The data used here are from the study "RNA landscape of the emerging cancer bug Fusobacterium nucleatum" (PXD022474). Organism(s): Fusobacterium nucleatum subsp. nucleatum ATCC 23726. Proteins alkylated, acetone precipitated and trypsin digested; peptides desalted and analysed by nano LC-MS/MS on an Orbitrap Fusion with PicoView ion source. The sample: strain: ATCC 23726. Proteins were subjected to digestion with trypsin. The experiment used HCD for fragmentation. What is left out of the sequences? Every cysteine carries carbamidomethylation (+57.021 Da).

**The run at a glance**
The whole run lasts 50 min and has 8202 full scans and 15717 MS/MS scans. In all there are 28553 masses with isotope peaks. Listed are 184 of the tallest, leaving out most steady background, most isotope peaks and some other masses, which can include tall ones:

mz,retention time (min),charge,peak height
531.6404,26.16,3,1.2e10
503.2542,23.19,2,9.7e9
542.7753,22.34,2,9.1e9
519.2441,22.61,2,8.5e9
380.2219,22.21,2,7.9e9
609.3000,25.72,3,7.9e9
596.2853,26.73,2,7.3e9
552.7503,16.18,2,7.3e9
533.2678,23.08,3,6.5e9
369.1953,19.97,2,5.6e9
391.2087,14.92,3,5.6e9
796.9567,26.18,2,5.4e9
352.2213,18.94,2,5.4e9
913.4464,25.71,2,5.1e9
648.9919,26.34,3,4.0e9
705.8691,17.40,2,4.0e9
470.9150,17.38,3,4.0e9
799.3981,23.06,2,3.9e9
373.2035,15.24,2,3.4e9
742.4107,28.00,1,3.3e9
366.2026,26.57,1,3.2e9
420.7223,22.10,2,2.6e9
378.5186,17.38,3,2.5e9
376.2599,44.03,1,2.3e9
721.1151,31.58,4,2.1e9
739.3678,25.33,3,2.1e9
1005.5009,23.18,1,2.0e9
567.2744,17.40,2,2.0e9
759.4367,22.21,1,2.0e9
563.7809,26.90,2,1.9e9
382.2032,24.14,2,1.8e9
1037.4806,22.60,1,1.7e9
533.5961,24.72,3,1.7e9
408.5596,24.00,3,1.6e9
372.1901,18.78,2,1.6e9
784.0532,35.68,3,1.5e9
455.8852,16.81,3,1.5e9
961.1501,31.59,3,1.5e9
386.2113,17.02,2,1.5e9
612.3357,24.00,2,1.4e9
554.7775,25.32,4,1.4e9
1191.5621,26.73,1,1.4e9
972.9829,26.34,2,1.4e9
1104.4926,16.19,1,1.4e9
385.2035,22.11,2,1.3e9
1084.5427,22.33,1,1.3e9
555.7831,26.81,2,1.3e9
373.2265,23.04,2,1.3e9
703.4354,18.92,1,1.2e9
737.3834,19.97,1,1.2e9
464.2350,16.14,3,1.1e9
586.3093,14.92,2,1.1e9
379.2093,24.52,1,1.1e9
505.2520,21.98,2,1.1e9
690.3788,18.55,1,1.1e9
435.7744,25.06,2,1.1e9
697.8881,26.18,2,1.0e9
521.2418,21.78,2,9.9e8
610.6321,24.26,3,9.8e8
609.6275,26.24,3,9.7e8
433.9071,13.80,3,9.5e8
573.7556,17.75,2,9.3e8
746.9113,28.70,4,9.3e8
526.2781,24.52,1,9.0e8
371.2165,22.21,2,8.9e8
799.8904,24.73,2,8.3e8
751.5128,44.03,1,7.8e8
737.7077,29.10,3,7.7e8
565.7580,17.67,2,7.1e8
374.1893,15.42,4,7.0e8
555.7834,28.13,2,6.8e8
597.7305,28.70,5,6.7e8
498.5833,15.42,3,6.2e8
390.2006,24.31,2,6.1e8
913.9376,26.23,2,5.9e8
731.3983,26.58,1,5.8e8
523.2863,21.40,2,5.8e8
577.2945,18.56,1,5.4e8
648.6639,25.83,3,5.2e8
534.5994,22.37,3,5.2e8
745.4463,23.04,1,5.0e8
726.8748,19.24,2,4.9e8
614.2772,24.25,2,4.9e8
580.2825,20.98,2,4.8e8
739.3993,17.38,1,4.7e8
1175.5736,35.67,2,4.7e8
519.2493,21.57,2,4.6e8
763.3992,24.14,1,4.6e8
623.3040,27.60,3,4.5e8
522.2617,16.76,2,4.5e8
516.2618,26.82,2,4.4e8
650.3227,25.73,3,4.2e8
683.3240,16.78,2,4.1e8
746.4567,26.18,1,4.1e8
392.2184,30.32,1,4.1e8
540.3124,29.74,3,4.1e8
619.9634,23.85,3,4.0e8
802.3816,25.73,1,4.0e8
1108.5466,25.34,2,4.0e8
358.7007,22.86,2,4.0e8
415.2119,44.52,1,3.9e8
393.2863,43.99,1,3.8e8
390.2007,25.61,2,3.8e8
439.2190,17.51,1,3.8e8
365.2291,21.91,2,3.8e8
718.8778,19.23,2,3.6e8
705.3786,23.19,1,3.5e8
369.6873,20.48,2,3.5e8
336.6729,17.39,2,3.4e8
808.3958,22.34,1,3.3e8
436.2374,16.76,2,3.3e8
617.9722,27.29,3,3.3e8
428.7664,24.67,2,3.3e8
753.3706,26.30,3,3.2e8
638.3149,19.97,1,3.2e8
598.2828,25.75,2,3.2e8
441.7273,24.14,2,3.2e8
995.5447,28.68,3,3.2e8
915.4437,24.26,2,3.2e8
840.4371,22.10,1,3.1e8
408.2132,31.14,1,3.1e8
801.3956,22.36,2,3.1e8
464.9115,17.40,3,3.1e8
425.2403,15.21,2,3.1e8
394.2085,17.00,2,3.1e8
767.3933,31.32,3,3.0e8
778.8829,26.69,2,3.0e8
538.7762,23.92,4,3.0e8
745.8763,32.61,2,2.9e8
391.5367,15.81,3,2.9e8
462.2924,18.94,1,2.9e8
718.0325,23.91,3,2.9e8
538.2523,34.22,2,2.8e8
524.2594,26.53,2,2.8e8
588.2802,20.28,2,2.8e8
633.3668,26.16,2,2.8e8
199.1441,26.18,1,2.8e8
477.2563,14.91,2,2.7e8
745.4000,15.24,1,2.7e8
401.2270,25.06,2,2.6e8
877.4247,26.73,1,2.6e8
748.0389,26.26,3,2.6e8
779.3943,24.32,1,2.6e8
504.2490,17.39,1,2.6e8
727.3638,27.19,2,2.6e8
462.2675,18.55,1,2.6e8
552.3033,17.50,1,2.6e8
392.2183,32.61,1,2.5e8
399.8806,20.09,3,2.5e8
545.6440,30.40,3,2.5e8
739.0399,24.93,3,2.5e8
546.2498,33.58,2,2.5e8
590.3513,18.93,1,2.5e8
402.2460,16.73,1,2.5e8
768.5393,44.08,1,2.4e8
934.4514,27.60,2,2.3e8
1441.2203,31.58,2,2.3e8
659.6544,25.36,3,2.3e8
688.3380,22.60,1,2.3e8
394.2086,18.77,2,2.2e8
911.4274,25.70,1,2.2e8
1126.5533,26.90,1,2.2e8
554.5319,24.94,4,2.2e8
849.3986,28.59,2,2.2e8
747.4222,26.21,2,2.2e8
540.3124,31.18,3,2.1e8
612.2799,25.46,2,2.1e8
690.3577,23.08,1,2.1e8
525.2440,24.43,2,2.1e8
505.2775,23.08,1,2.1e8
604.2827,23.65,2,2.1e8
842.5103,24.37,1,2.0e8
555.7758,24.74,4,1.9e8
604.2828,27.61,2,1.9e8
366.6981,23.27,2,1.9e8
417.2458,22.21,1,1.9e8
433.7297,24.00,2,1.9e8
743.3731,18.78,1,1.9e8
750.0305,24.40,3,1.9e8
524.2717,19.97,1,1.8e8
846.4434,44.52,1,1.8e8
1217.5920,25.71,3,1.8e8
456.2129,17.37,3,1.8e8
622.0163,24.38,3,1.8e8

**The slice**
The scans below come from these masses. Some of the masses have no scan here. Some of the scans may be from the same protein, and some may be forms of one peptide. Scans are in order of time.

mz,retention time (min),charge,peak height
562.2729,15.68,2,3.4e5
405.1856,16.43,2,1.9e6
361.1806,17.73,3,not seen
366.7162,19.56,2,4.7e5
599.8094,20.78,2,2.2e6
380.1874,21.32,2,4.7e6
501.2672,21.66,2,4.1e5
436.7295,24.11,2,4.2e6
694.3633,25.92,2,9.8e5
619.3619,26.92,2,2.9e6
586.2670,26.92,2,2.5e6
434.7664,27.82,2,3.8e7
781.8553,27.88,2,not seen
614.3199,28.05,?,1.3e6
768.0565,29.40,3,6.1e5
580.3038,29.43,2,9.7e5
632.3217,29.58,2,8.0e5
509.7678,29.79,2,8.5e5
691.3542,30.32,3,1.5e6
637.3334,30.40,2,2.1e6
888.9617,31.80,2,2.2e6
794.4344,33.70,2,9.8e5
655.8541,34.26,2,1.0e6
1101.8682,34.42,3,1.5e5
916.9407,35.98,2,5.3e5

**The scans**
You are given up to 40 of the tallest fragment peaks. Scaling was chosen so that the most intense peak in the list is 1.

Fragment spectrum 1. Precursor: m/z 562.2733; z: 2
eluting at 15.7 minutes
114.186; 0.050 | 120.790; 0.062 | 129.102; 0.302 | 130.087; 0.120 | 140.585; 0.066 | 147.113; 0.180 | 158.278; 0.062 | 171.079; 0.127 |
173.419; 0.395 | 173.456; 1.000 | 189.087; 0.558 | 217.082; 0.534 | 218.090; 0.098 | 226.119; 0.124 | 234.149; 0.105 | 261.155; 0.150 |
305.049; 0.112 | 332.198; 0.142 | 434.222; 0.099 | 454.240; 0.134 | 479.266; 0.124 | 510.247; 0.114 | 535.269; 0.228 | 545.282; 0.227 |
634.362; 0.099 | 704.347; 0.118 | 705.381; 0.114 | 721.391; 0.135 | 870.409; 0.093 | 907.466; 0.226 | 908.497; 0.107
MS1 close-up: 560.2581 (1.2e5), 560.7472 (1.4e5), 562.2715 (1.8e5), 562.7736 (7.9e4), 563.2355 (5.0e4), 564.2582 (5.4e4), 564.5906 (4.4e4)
What it could be: {"SEADNKFANK": "firm"}
Peak identities: 129.102 (y_1-H2O), 130.087 (y_1-NH3), 147.113 (y_1), 189.087 (a_2), 217.082 (b_2), 261.155 (y_2), 332.198 (y_3), 454.240 (y_8^2), 479.266 (y_4), 510.247 (y_9-NH3^2), 721.391 (y_6), 907.466 (y_8)

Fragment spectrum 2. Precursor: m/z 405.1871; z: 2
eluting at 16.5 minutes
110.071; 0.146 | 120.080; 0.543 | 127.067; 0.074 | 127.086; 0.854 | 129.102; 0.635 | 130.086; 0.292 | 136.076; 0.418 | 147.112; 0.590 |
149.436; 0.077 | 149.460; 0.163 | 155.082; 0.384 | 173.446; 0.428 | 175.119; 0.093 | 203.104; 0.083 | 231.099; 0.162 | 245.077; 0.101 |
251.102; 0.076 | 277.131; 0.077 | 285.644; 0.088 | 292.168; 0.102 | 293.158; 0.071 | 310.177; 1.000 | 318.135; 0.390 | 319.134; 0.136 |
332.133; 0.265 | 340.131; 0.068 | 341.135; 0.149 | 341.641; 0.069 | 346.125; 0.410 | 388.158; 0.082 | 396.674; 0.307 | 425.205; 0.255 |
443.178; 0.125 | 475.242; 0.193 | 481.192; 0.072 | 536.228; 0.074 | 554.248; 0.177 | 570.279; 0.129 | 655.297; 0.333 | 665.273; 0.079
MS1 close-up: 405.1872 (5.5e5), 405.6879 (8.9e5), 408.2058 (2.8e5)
What it could be: {"GPTEDYK": "firm"}
Peak identities: 127.086 (a_2), 129.102 (y_1-H2O), 130.086 (y_1-NH3), 136.076 (Y immonium), 147.112 (y_1), 155.082 (b_2), 203.104 (internal TE-CO), 231.099 (internal TE), 245.077 (internal ED), 292.168 (y_2-H2O), 310.177 (y_2), 346.125 (internal TED), 396.674 (prec-NH3^2), 425.205 (y_3), 443.178 (internal PTED), 554.248 (y_4), 655.297 (y_5)

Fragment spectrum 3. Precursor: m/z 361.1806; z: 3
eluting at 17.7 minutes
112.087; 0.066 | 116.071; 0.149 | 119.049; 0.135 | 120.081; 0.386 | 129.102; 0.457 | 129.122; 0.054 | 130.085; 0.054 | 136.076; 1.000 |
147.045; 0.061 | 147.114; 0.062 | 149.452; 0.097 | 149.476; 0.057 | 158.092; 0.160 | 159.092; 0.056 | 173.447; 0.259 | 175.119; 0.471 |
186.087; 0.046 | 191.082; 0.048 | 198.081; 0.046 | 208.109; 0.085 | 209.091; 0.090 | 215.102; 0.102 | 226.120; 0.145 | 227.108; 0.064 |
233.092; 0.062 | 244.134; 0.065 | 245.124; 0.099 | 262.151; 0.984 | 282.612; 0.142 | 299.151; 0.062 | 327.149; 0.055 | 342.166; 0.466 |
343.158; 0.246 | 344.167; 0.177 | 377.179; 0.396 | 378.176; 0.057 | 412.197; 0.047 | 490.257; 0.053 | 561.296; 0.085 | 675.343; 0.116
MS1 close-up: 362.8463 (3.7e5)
What it could be: {"YDKNALDSR": "firm"}
Peak identities: 112.087 (R-NH3 immonium), 136.076 (Y immonium), 158.092 (y_1-NH3), 175.119 (y_1), 186.087 (internal NA), 245.124 (y_2-NH3), 262.151 (y_2), 377.179 (y_3), 561.296 (y_5), 675.343 (y_6)

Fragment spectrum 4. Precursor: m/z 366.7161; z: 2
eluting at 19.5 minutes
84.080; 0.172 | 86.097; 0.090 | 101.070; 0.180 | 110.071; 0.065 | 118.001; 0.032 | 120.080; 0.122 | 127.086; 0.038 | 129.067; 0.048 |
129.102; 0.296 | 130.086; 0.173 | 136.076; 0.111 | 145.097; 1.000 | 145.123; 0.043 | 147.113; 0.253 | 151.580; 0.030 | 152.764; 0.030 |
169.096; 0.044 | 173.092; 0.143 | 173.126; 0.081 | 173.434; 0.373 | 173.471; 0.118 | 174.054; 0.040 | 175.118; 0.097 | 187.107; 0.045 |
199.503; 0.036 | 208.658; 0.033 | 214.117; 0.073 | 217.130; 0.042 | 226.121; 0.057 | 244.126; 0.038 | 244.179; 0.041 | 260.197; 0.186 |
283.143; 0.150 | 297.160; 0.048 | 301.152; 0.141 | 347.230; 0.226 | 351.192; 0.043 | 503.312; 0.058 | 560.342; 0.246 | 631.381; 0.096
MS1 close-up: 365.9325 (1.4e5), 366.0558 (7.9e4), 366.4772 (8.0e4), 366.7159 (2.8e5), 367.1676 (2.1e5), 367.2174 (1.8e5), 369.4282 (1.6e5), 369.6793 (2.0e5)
What it could be: {"TAGGVSLK": "firm"}
Peak identities: 84.080 (K-NH3 immonium), 86.097 (L/I immonium), 101.070 (internal AG-CO), 129.067 (internal AG), 129.102 (y_1-H2O), 130.086 (y_1-NH3), 145.097 (a_2), 147.113 (y_1), 169.096 (internal VS-H2O), 173.092 (b_2), 187.107 (internal VS), 214.117 (internal GGV), 260.197 (y_2), 301.152 (internal GGVS), 347.230 (y_3), 503.312 (y_5), 560.342 (y_6), 631.381 (y_7)

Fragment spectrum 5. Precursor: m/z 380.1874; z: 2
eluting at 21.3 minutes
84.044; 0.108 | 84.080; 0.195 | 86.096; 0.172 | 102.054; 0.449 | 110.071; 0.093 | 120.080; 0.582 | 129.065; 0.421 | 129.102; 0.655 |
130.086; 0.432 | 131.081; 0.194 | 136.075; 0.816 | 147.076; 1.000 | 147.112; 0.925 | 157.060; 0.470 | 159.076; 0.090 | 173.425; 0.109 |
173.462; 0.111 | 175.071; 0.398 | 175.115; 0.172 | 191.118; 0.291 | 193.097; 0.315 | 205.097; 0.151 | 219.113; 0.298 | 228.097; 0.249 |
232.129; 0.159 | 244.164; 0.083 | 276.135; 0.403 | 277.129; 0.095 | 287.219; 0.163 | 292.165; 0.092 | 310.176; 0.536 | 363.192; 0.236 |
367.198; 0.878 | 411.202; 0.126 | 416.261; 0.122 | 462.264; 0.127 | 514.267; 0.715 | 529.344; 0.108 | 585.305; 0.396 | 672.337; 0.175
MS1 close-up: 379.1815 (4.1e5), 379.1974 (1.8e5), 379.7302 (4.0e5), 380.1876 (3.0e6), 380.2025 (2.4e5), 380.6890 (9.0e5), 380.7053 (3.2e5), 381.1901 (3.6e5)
What it could be: {"SSAFGYK": "firm"}
Peak identities: 84.080 (K-NH3 immonium), 120.080 (F immonium), 129.102 (y_1-H2O), 130.086 (y_1-NH3), 131.081 (internal SA-CO), 136.075 (Y immonium), 147.076 (a_2), 147.112 (y_1), 157.060 (b_2-H2O), 159.076 (internal SA), 175.071 (b_2), 191.118 (internal AF-CO), 205.097 (internal FG), 219.113 (internal AF), 228.097 (b_3-H2O), 276.135 (internal AFG), 292.165 (y_2-H2O), 310.176 (y_2), 367.198 (y_3), 514.267 (y_4), 585.305 (y_5), 672.337 (y_6)

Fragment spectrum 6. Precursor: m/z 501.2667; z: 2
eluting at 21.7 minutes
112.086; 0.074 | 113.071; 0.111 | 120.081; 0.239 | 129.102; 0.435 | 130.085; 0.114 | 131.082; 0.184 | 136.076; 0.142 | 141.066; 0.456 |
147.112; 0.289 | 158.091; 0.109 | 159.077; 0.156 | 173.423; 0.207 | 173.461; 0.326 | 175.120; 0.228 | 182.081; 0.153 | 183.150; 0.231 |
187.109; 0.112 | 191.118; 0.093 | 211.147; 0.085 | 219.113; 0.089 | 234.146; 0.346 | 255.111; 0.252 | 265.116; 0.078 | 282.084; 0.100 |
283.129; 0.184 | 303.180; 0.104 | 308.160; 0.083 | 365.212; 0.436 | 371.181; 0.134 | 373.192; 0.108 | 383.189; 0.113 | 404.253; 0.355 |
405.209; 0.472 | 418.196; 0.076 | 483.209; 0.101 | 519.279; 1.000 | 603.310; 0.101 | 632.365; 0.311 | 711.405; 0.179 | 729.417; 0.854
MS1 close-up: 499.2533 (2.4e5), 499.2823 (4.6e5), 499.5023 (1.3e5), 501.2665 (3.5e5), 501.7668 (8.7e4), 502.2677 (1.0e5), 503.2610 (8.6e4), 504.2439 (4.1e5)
What it could be: {"GTNPIN[+0.9840]GLSK": "firm"}
Peak identities: 129.102 (y_1-H2O), 130.085 (y_1-NH3), 131.082 (a_2), 141.066 (b_2-H2O), 147.112 (y_1), 159.077 (b_2), 183.150 (internal PI-CO), 211.147 (internal PI), 234.146 (y_2), 255.111 (b_3-H2O), 365.212 (y_7^2), 404.253 (y_4), 519.279 (y_5), 632.365 (y_6), 711.405 (y_7-H2O), 729.417 (y_7)

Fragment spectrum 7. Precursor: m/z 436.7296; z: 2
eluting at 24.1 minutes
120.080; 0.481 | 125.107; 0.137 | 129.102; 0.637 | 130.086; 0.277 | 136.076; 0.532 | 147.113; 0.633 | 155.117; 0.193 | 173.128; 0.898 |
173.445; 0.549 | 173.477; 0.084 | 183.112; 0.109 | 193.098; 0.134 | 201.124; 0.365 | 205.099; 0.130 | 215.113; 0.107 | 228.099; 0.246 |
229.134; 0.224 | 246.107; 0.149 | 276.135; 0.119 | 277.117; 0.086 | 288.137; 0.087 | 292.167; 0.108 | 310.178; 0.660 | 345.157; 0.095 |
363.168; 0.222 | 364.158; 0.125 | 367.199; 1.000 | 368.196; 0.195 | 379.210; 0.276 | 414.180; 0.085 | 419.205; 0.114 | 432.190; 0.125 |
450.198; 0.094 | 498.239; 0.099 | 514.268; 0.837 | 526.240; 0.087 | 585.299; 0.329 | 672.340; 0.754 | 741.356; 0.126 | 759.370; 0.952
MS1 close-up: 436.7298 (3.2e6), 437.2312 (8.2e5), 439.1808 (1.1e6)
Against scan 5, the neutral mass is about 113.08 Da heavier. Shared peaks include scan 5's y_1, y_2, y_3, y_4, y_5 and y_6.
What it could be: {"LSSAFGYK": "firm"}
Peak identities: 120.080 (F immonium), 129.102 (y_1-H2O), 130.086 (y_1-NH3), 136.076 (Y immonium), 147.113 (y_1), 173.128 (a_2), 183.112 (b_2-H2O), 201.124 (b_2), 205.099 (internal FG), 228.099 (internal SSA-H2O), 246.107 (internal SSA), 276.135 (internal AFG), 292.167 (y_2-H2O), 310.178 (y_2), 363.168 (internal SAFG), 367.199 (y_3), 514.268 (y_4), 585.299 (y_5), 672.340 (y_6), 741.356 (y_7-H2O), 759.370 (y_7)

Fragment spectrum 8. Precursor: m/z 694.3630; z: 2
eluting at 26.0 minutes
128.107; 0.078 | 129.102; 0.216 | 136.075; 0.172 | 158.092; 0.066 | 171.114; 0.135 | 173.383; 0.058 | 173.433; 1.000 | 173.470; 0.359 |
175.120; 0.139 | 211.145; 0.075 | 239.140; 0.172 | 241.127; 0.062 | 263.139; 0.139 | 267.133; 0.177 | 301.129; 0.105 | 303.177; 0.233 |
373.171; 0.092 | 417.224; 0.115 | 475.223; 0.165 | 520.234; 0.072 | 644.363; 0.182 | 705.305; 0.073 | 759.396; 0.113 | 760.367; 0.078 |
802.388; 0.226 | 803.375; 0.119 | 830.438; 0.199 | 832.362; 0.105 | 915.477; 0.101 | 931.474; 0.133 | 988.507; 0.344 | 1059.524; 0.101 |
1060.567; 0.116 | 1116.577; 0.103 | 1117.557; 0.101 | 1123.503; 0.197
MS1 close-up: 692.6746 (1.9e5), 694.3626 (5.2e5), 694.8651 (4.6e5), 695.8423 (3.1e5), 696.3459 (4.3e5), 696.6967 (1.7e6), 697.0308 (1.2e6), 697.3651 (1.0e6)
What it could be: {"LGTGAGTADIENLR": "firm"}
Peak identities: 158.092 (y_1-NH3), 171.114 (b_2), 175.120 (y_1), 644.363 (y_5), 759.396 (y_6), 830.438 (y_7), 931.474 (y_8), 988.507 (y_9), 1059.524 (y_10), 1116.577 (y_11)

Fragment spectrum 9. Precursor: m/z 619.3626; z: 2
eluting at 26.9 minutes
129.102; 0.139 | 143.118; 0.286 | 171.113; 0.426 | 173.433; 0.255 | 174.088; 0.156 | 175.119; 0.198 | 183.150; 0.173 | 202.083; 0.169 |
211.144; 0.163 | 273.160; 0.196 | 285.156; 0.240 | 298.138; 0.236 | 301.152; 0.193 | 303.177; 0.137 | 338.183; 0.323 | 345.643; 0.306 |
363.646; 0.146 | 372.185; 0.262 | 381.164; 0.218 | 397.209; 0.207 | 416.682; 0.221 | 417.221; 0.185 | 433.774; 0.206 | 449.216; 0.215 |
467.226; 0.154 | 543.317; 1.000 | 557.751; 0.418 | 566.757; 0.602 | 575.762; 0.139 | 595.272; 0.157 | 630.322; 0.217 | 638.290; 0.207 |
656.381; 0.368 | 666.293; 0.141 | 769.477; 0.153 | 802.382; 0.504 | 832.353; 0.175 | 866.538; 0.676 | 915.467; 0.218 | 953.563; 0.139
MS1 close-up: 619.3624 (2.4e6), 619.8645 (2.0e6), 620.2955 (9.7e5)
What it could be: {"VANSPILPEAVK": "good"}
Peak identities: 129.102 (y_1-H2O), 143.118 (a_2), 171.113 (b_2), 285.156 (b_3), 298.138 (internal PEA), 372.185 (b_4), 397.209 (internal PEAV), 433.774 (y_8^2), 543.317 (y_5), 769.477 (y_7), 866.538 (y_8), 953.563 (y_9)

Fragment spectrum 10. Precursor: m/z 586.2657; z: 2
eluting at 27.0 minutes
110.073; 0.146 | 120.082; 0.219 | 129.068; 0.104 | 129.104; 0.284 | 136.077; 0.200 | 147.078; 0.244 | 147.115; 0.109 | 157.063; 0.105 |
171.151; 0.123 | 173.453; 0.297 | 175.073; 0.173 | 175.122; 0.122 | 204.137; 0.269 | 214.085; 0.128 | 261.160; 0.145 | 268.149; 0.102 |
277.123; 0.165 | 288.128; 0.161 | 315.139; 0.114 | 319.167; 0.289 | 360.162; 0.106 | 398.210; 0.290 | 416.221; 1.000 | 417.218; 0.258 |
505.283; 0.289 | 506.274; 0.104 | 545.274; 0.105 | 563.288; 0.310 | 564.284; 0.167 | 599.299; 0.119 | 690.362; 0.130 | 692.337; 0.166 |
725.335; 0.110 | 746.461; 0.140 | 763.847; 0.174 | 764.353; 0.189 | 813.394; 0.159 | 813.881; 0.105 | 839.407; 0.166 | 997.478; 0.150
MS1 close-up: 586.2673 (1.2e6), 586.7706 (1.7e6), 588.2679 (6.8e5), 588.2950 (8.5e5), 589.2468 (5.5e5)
What it could be: {"SSGTFEFPN[+0.9840]GK": "firm"}
Peak identities: 120.082 (F immonium), 129.104 (y_1-H2O), 147.078 (a_2), 147.115 (y_1), 157.063 (b_2-H2O), 175.073 (b_2), 204.137 (y_2), 214.085 (b_3-H2O), 277.123 (internal FE), 319.167 (y_3), 360.162 (internal FPN[+0.9840]), 398.210 (y_4-H2O), 416.221 (y_4), 563.288 (y_5), 692.337 (y_6), 839.407 (y_7), 997.478 (y_9)

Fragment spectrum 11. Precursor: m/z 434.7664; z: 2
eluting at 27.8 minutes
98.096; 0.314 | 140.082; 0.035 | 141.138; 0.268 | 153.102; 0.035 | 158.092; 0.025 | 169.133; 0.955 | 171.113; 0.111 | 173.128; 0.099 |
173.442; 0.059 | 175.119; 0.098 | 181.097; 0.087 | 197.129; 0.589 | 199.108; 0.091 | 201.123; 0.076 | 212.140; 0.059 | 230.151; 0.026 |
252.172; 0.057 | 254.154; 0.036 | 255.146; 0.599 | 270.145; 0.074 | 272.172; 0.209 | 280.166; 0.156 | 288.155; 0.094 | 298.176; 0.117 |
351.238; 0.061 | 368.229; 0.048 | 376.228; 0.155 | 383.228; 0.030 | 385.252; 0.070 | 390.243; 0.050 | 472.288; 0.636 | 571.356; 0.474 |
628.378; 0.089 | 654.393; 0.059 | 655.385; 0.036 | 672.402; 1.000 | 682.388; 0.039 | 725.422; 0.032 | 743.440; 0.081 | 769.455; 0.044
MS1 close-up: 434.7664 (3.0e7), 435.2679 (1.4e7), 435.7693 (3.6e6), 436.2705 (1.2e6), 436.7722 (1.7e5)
What it could be: {"VPLNINAK": "speculative"}
Peak identities: 169.133 (a_2), 197.129 (b_2), 201.123 (y_2-NH3), 280.166 (y_5^2), 655.385 (y_6-NH3), 672.402 (y_6), 769.455 (y_7)

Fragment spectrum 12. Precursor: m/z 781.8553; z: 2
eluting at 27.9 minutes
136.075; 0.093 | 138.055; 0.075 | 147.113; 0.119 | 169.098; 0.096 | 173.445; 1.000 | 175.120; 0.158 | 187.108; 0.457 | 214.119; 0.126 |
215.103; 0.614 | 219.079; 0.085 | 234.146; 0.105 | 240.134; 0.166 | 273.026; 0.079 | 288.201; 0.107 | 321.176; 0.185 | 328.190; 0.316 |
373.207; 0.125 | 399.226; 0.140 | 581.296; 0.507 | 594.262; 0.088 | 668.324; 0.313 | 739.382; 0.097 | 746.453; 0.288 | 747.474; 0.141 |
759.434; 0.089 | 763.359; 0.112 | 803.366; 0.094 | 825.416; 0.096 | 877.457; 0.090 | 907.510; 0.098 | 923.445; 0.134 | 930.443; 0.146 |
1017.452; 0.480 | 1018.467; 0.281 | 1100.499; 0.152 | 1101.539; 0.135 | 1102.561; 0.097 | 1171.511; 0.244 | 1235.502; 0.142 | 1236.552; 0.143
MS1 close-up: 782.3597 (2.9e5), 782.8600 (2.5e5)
What it could be: {"DVIAM[+15.9949]SFDSPYSSK": "firm"}
Peak identities: 136.075 (Y immonium), 147.113 (y_1), 187.108 (a_2), 215.103 (b_2), 219.079 (internal AM[+15.9949]), 234.146 (y_2), 321.176 (y_3), 328.190 (b_3), 399.226 (b_4), 581.296 (y_5), 668.324 (y_6), 1017.452 (y_9), 1235.502 (y_11)

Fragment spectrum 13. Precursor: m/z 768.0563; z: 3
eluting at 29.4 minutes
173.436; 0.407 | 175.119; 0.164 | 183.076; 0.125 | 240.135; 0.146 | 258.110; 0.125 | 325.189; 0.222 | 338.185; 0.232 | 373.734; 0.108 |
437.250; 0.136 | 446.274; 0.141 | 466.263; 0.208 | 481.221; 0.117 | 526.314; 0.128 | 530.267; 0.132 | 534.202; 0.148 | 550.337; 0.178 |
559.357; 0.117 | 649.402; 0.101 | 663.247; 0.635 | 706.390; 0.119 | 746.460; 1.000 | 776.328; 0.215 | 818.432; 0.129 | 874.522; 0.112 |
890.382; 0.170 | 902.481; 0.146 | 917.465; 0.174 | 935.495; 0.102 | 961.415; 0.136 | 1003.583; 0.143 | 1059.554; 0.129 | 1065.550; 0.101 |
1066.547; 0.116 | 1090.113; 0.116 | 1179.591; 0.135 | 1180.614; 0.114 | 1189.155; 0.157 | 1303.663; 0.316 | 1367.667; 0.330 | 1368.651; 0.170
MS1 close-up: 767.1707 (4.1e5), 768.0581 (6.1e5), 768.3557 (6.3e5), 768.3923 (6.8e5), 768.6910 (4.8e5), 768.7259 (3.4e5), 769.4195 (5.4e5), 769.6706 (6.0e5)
What it could be: {"EAGIQVTHVPFGGSTDM[+15.9949]ISALR": "good"}
Peak identities: 175.119 (y_1), 183.076 (b_2-H2O), 258.110 (b_3), 446.274 (y_4), 559.357 (y_5), 706.390 (y_6), 935.495 (b_9), 1303.663 (y_13-CH4SO), 1367.667 (y_13)

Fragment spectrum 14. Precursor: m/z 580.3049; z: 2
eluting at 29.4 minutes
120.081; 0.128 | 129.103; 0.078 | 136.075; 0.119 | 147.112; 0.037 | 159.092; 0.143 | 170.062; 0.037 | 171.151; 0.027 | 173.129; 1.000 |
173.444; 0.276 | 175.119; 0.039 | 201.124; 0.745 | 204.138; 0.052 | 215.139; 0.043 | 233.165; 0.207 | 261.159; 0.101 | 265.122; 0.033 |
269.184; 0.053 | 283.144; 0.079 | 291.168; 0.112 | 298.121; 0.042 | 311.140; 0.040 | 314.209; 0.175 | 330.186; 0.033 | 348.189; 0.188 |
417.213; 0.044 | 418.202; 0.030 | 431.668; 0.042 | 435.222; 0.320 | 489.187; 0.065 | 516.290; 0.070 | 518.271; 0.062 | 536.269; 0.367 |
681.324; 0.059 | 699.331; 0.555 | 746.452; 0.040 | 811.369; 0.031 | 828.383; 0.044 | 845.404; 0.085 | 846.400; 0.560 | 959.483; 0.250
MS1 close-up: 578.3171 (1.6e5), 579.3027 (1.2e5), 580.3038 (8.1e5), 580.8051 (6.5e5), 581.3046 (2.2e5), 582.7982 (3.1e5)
What it could be: {"SLLFYTSGSGK": "firm"}
Peak identities: 120.081 (F immonium), 129.103 (y_1-H2O), 136.075 (Y immonium), 147.112 (y_1), 173.129 (a_2), 201.124 (b_2), 233.165 (internal LF-CO), 261.159 (internal LF), 283.144 (internal FY-CO), 291.168 (y_3), 311.140 (internal FY), 314.209 (b_3), 348.189 (y_4), 417.213 (y_5-H2O), 435.222 (y_5), 536.269 (y_6), 681.324 (y_7-H2O), 699.331 (y_7), 828.383 (y_8-H2O), 846.400 (y_8), 959.483 (y_9)

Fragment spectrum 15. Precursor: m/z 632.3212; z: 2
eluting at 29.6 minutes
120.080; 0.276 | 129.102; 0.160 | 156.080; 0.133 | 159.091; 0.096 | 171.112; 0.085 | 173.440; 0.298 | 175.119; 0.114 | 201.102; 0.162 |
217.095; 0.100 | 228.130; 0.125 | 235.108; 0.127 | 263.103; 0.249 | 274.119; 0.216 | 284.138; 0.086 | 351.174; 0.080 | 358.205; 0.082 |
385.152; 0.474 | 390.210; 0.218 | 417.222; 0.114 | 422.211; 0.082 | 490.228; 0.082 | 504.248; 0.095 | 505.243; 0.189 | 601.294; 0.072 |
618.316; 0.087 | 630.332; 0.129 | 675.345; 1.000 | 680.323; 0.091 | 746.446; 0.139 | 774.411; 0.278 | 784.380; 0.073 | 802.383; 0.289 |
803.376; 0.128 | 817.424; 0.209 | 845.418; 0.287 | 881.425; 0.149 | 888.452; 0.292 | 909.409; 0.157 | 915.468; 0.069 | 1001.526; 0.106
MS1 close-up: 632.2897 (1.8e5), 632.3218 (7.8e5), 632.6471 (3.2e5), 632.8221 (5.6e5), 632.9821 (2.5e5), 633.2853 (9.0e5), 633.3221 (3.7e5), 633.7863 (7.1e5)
What it could be: {"FDLNVGIDNTR": "tentative", "FDLNVGLDNTR": "tentative"}
Mass alone cannot separate the I and L versions.
Peak identities, taking the likeliest candidate: 120.080 (F immonium), 171.112 (internal GI), 175.119 (y_1), 235.108 (a_2), 263.103 (b_2), 390.210 (y_3), 490.228 (b_4), 505.243 (y_4), 601.294 (y_5-NH3), 618.316 (y_5), 675.345 (y_6), 774.411 (y_7), 888.452 (y_8), 1001.526 (y_9)

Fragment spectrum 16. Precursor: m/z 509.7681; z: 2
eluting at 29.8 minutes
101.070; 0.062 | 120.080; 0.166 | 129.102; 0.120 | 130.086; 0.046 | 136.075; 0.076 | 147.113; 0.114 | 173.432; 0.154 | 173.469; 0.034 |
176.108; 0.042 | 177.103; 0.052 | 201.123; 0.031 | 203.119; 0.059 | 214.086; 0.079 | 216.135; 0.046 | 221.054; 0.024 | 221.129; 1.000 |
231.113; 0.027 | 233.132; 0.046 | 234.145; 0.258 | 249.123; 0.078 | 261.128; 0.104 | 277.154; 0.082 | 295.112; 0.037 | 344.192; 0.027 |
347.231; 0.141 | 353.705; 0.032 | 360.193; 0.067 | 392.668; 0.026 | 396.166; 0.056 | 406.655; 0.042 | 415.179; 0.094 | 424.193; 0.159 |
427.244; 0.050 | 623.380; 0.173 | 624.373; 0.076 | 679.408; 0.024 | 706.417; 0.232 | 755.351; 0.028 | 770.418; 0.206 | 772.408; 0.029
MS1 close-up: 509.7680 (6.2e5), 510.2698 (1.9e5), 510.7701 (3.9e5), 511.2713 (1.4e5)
What it could be: {"TFM[+15.9949]LYLSK": "firm"}
Peak identities: 120.080 (F immonium), 129.102 (y_1-H2O), 130.086 (y_1-NH3), 136.075 (Y immonium), 147.113 (y_1), 201.123 (internal LS), 216.135 (y_2-H2O), 221.129 (a_2), 231.113 (b_2-H2O), 233.132 (internal M[+15.9949]L-CO), 234.145 (y_2), 249.123 (b_2), 261.128 (internal M[+15.9949]L), 277.154 (internal LY), 295.112 (internal FM[+15.9949]), 347.231 (y_3), 396.166 (b_3), 424.193 (internal M[+15.9949]LY), 623.380 (y_5), 706.417 (y_6-CH4SO), 770.418 (y_6)

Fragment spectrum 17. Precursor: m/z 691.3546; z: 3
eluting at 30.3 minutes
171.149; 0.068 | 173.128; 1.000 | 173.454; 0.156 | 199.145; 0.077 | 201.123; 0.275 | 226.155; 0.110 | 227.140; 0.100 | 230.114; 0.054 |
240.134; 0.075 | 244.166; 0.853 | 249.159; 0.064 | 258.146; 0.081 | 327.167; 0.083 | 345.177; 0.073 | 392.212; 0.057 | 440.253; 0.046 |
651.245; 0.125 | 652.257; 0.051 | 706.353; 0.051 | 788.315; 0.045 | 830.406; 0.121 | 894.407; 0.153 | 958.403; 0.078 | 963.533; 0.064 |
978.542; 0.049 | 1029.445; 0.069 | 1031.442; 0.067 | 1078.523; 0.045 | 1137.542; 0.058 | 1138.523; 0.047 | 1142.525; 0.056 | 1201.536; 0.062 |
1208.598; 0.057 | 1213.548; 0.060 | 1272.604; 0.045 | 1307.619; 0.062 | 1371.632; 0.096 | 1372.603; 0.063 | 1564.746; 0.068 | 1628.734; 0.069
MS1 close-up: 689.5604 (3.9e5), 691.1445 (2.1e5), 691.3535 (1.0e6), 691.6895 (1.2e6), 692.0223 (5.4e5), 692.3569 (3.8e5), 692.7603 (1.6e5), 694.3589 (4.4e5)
What it could be: {"TVGSLSAALAGLHPM[+15.9949]QYDPK": "good"}
Peak identities: 173.128 (a_2), 201.123 (b_2), 226.155 (y_2-H2O), 227.140 (y_2-NH3), 230.114 (internal SAA), 240.134 (b_3-H2O), 244.166 (y_2), 258.146 (b_3), 327.167 (b_4-H2O), 345.177 (b_4), 440.253 (b_5-H2O), 651.245 (internal PM[+15.9949]QYD), 830.406 (y_7-CH4SO), 894.407 (y_7), 1208.598 (y_11-CH4SO), 1272.604 (y_11)

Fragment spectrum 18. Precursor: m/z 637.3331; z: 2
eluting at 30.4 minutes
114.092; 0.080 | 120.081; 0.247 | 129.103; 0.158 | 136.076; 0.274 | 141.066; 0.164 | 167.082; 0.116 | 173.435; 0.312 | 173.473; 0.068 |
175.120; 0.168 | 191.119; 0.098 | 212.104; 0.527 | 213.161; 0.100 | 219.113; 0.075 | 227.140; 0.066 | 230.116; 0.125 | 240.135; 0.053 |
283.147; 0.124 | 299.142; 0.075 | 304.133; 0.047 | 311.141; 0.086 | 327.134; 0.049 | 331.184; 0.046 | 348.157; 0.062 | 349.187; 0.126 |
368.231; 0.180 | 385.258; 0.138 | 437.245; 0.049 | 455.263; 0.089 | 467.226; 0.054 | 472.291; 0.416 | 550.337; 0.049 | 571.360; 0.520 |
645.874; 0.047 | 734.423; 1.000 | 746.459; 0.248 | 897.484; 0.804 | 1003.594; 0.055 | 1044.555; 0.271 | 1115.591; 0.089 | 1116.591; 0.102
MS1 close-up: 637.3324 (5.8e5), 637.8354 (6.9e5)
What it could be: {"GTAFYYVSPIR": "firm"}
Peak identities: 120.081 (F immonium), 136.076 (Y immonium), 141.066 (b_2-H2O), 175.120 (y_1), 191.119 (internal AF-CO), 212.104 (b_3-H2O), 219.113 (internal AF), 230.116 (b_3), 283.147 (internal FY-CO), 299.142 (internal YY-CO), 311.141 (internal FY), 327.134 (internal YY), 368.231 (y_3-NH3), 385.258 (y_3), 455.263 (y_4-NH3), 472.291 (y_4), 571.360 (y_5), 734.423 (y_6), 897.484 (y_7), 1044.555 (y_8), 1115.591 (y_9), 1116.591 (y_9 isotope)

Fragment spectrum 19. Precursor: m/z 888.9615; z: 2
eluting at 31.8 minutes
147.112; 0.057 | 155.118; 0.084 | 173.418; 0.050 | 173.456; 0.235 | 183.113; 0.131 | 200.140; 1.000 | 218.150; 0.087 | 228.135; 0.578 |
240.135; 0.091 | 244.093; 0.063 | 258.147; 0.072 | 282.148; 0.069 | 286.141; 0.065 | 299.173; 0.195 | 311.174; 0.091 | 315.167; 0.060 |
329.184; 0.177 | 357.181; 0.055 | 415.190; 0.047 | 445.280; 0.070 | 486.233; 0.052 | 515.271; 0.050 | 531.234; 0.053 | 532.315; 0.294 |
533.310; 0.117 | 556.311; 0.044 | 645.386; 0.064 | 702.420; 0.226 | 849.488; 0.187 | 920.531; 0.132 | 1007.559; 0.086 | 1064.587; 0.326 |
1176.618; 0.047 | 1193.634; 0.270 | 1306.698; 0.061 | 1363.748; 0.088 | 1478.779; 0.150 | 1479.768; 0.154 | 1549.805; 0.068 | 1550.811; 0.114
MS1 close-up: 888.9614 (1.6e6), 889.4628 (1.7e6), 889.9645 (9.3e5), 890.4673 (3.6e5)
What it could be: {"NIAN[+0.9840]GIEGSAFGISNLAK": "firm"}
Peak identities: 147.112 (y_1), 200.140 (a_2), 218.150 (y_2), 228.135 (b_2), 240.135 (internal GIS-H2O), 244.093 (internal AN[+0.9840]G), 258.147 (internal GIS), 282.148 (b_3-NH3), 286.141 (internal N[+0.9840]GI), 299.173 (b_3), 315.167 (internal ISN), 357.181 (internal IAN[+0.9840]G), 445.280 (y_4), 532.315 (y_5), 645.386 (y_6), 702.420 (y_7), 849.488 (y_8), 920.531 (y_9), 1007.559 (y_10), 1064.587 (y_11), 1176.618 (y_12-NH3), 1193.634 (y_12), 1306.698 (y_13), 1363.748 (y_14), 1478.779 (y_15), 1549.805 (y_16), 1550.811 (y_16 isotope)

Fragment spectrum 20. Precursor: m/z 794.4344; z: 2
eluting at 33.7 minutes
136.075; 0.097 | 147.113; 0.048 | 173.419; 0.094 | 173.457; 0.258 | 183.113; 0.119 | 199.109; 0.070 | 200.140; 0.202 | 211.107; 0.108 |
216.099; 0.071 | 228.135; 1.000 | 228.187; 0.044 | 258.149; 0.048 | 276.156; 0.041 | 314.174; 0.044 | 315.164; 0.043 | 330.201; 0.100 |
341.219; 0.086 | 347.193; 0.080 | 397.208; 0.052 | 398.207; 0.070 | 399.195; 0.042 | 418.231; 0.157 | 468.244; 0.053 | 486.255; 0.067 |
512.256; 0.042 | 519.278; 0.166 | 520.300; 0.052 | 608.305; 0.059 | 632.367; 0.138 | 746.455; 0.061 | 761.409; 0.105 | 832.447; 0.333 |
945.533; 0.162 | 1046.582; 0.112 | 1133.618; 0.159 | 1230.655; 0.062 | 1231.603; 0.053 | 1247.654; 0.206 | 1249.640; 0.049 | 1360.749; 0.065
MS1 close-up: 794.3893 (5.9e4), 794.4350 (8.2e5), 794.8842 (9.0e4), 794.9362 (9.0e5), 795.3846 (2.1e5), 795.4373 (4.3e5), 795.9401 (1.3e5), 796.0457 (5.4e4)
What it could be: {"ININSTIAELTAAEK": "firm"}
Peak identities: 147.113 (y_1), 200.140 (a_2), 211.107 (b_2-NH3), 228.135 (b_2), 258.149 (y_2-H2O), 276.156 (y_2), 314.174 (internal IAE), 341.219 (b_3), 347.193 (y_3), 418.231 (y_4), 519.278 (y_5), 632.367 (y_6), 761.409 (y_7), 832.447 (y_8), 945.533 (y_9), 1046.582 (y_10), 1133.618 (y_11), 1247.654 (y_12), 1360.749 (y_13)

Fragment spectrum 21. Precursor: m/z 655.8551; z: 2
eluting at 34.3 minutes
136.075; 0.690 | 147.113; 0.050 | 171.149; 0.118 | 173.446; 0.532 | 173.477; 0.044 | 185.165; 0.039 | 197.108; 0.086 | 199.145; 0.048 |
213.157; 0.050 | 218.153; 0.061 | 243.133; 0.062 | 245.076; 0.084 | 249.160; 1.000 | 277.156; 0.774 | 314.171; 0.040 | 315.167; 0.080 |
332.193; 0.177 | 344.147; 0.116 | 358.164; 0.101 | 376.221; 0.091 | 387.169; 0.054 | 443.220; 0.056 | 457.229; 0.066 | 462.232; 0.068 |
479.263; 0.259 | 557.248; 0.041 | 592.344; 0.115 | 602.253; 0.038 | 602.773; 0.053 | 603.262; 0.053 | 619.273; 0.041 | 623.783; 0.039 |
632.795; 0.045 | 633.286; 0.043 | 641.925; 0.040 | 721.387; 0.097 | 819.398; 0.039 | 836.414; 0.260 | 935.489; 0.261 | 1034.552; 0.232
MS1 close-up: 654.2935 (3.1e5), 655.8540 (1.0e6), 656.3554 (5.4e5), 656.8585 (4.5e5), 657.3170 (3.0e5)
What it could be: {"YLVVDEIFNAK": "firm"}
Peak identities: 136.075 (Y immonium), 147.113 (y_1), 171.149 (internal VV-CO), 199.145 (internal VV), 218.153 (y_2), 243.133 (internal EI), 245.076 (internal DE), 249.160 (a_2), 277.156 (b_2), 314.171 (internal VVD), 315.167 (y_3-NH3), 332.193 (y_3), 344.147 (internal VDE), 358.164 (internal DEI), 376.221 (b_3), 457.229 (internal VDEI), 462.232 (y_4-NH3), 479.263 (y_4), 592.344 (y_5), 721.387 (y_6), 819.398 (y_7-NH3), 836.414 (y_7), 935.489 (y_8), 1034.552 (y_9)

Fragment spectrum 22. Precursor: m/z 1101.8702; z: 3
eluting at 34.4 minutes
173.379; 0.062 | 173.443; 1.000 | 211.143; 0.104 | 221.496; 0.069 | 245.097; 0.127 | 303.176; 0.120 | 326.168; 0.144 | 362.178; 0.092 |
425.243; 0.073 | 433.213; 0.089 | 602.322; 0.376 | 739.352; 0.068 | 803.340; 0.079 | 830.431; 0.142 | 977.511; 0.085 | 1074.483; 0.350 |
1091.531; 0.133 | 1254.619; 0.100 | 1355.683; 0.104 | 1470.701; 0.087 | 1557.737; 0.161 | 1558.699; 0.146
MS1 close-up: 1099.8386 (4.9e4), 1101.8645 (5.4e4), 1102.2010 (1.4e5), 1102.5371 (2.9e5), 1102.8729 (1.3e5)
What it could be: {"IPYTAFAGKEPM[+15.9949]PVEVSDTYNFLDGLEQR": "good"}
Peak identities: 211.143 (b_2), 303.176 (y_2), 425.243 (internal PVEV), 602.322 (y_5), 830.431 (y_7), 977.511 (y_8), 1091.531 (y_9), 1254.619 (y_10), 1355.683 (y_11), 1470.701 (y_12), 1557.737 (y_13)

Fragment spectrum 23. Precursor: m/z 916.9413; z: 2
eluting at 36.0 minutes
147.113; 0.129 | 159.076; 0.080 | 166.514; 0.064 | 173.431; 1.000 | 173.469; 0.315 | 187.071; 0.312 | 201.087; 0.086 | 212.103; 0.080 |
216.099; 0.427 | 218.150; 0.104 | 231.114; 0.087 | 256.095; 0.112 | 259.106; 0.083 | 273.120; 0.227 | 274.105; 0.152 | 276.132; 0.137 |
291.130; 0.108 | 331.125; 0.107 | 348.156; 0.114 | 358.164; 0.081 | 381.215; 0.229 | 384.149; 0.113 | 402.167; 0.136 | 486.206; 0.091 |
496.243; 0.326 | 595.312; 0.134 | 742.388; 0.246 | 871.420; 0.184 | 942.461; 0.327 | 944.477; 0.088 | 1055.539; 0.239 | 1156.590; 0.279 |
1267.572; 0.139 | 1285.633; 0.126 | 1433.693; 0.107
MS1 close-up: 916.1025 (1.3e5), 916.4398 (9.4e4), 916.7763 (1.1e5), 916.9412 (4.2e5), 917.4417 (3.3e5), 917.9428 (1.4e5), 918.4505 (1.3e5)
What it could be: {"ADSQFQTLAEFVDYAK": "firm"}
Peak identities: 147.113 (y_1), 159.076 (a_2), 187.071 (b_2), 201.087 (internal AE), 216.099 (internal SQ), 218.150 (y_2), 256.095 (b_3-H2O), 274.105 (b_3), 331.125 (internal DSQ), 348.156 (internal AEF), 381.215 (y_3), 384.149 (b_4-H2O), 402.167 (b_4), 496.243 (y_4), 595.312 (y_5), 742.388 (y_6), 871.420 (y_7), 942.461 (y_8), 1055.539 (y_9), 1156.590 (y_10)

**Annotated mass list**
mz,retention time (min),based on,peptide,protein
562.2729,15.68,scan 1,SEADNKFANK,Hep/Hag repeat protein (D5RAW6)
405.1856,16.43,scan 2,GPTEDYK,Autotransporter domain-containing protein (A0ABM6TPN3)
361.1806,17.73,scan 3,YDKNALDSR,Autotransporter domain-containing protein (A0ABM6TPN3)
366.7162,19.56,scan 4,TAGGVSLK,Autotransporter domain-containing protein (A0ABM6TPN3)
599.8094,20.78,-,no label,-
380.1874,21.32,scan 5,SSAFGYK,Hep/Hag repeat protein (D5RAW6)
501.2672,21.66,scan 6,GTNPIN[+0.9840]GLSK,Autotransporter domain-containing protein (A0ABM6TPN3)
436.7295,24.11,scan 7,LSSAFGYK,Hep/Hag repeat protein (D5RAW6)
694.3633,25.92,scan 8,LGTGAGTADIENLR,Hep/Hag repeat protein (D5RAW6)
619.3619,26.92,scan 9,VANSPILPEAVK,Autotransporter domain-containing protein (A0ABM6TPN3)
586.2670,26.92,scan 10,SSGTFEFPN[+0.9840]GK,Autotransporter domain-containing protein (A0ABM6TPN3)
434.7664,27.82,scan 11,VPLNINAK (only a guess),"a variant or close relative of Autotransporter domain-containing protein (A0ABM6TPN3), if the peptide is right"
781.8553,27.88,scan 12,DVIAM[+15.9949]SFDSPYSSK,Autotransporter domain-containing protein (A0ABM6TPN3)
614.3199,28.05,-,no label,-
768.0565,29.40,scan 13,EAGIQVTHVPFGGSTDM[+15.9949]ISALR,Recombinase RecA (D5RCY7)
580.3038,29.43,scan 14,SLLFYTSGSGK,Autotransporter domain-containing protein (A0ABM6TPN3)
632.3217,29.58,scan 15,FDLNVGIDNTR (I or L uncertain),Autotransporter domain-containing protein (A0ABM6TPN3)
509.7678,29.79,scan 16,TFM[+15.9949]LYLSK,Autotransporter domain-containing protein (A0ABM6TPN3)
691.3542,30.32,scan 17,TVGSLSAALAGLHPM[+15.9949]QYDPK,Hep/Hag repeat protein (D5RAW6)
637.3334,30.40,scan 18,GTAFYYVSPIR,Autotransporter domain-containing protein (A0ABM6TPN3)
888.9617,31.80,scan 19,NIAN[+0.9840]GIEGSAFGISNLAK,Hep/Hag repeat protein (D5RAW6)
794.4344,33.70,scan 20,ININSTIAELTAAEK,Autotransporter domain-containing protein (A0ABM6TPN3)
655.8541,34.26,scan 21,YLVVDEIFNAK,Autotransporter domain-containing protein (A0ABM6TPN3)
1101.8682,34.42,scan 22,IPYTAFAGKEPM[+15.9949]PVEVSDTYNFLDGLEQR,Autotransporter domain-containing protein (A0ABM6TPN3)
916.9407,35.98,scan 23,ADSQFQTLAEFVDYAK,Recombinase RecA (D5RCY7)

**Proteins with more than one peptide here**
- Scans 1, 5, 7, 8, 17 and 19: 6 peptides of Hep/Hag repeat protein (HMPREF0397_0351, D5RAW6). These scans cover residues 63-88, 304-313, 340-353 and 369-388 of its 492 residues.
- Scans 2, 3, 4, 6, 9, 10, 12, 14, 15, 16, 18, 20, 21 and 22: 14 peptides of Autotransporter domain-containing protein (C7Y58_04335, A0ABM6TPN3). These scans cover residues 221-232, 378-388, 442-448, 616-630, 880-890, 911-921, 993-1000, 1171-1184, 1590-1597, 1644-1653, 1727-1764, 1932-1942 and 2069-2079 of its 2105 residues. Scan 11 may belong here too.
- Scans 13 and 23: 2 peptides of Recombinase RecA (HMPREF0397_1072, D5RCY7). These scans cover residues 137-152 and 179-200 of its 325 residues.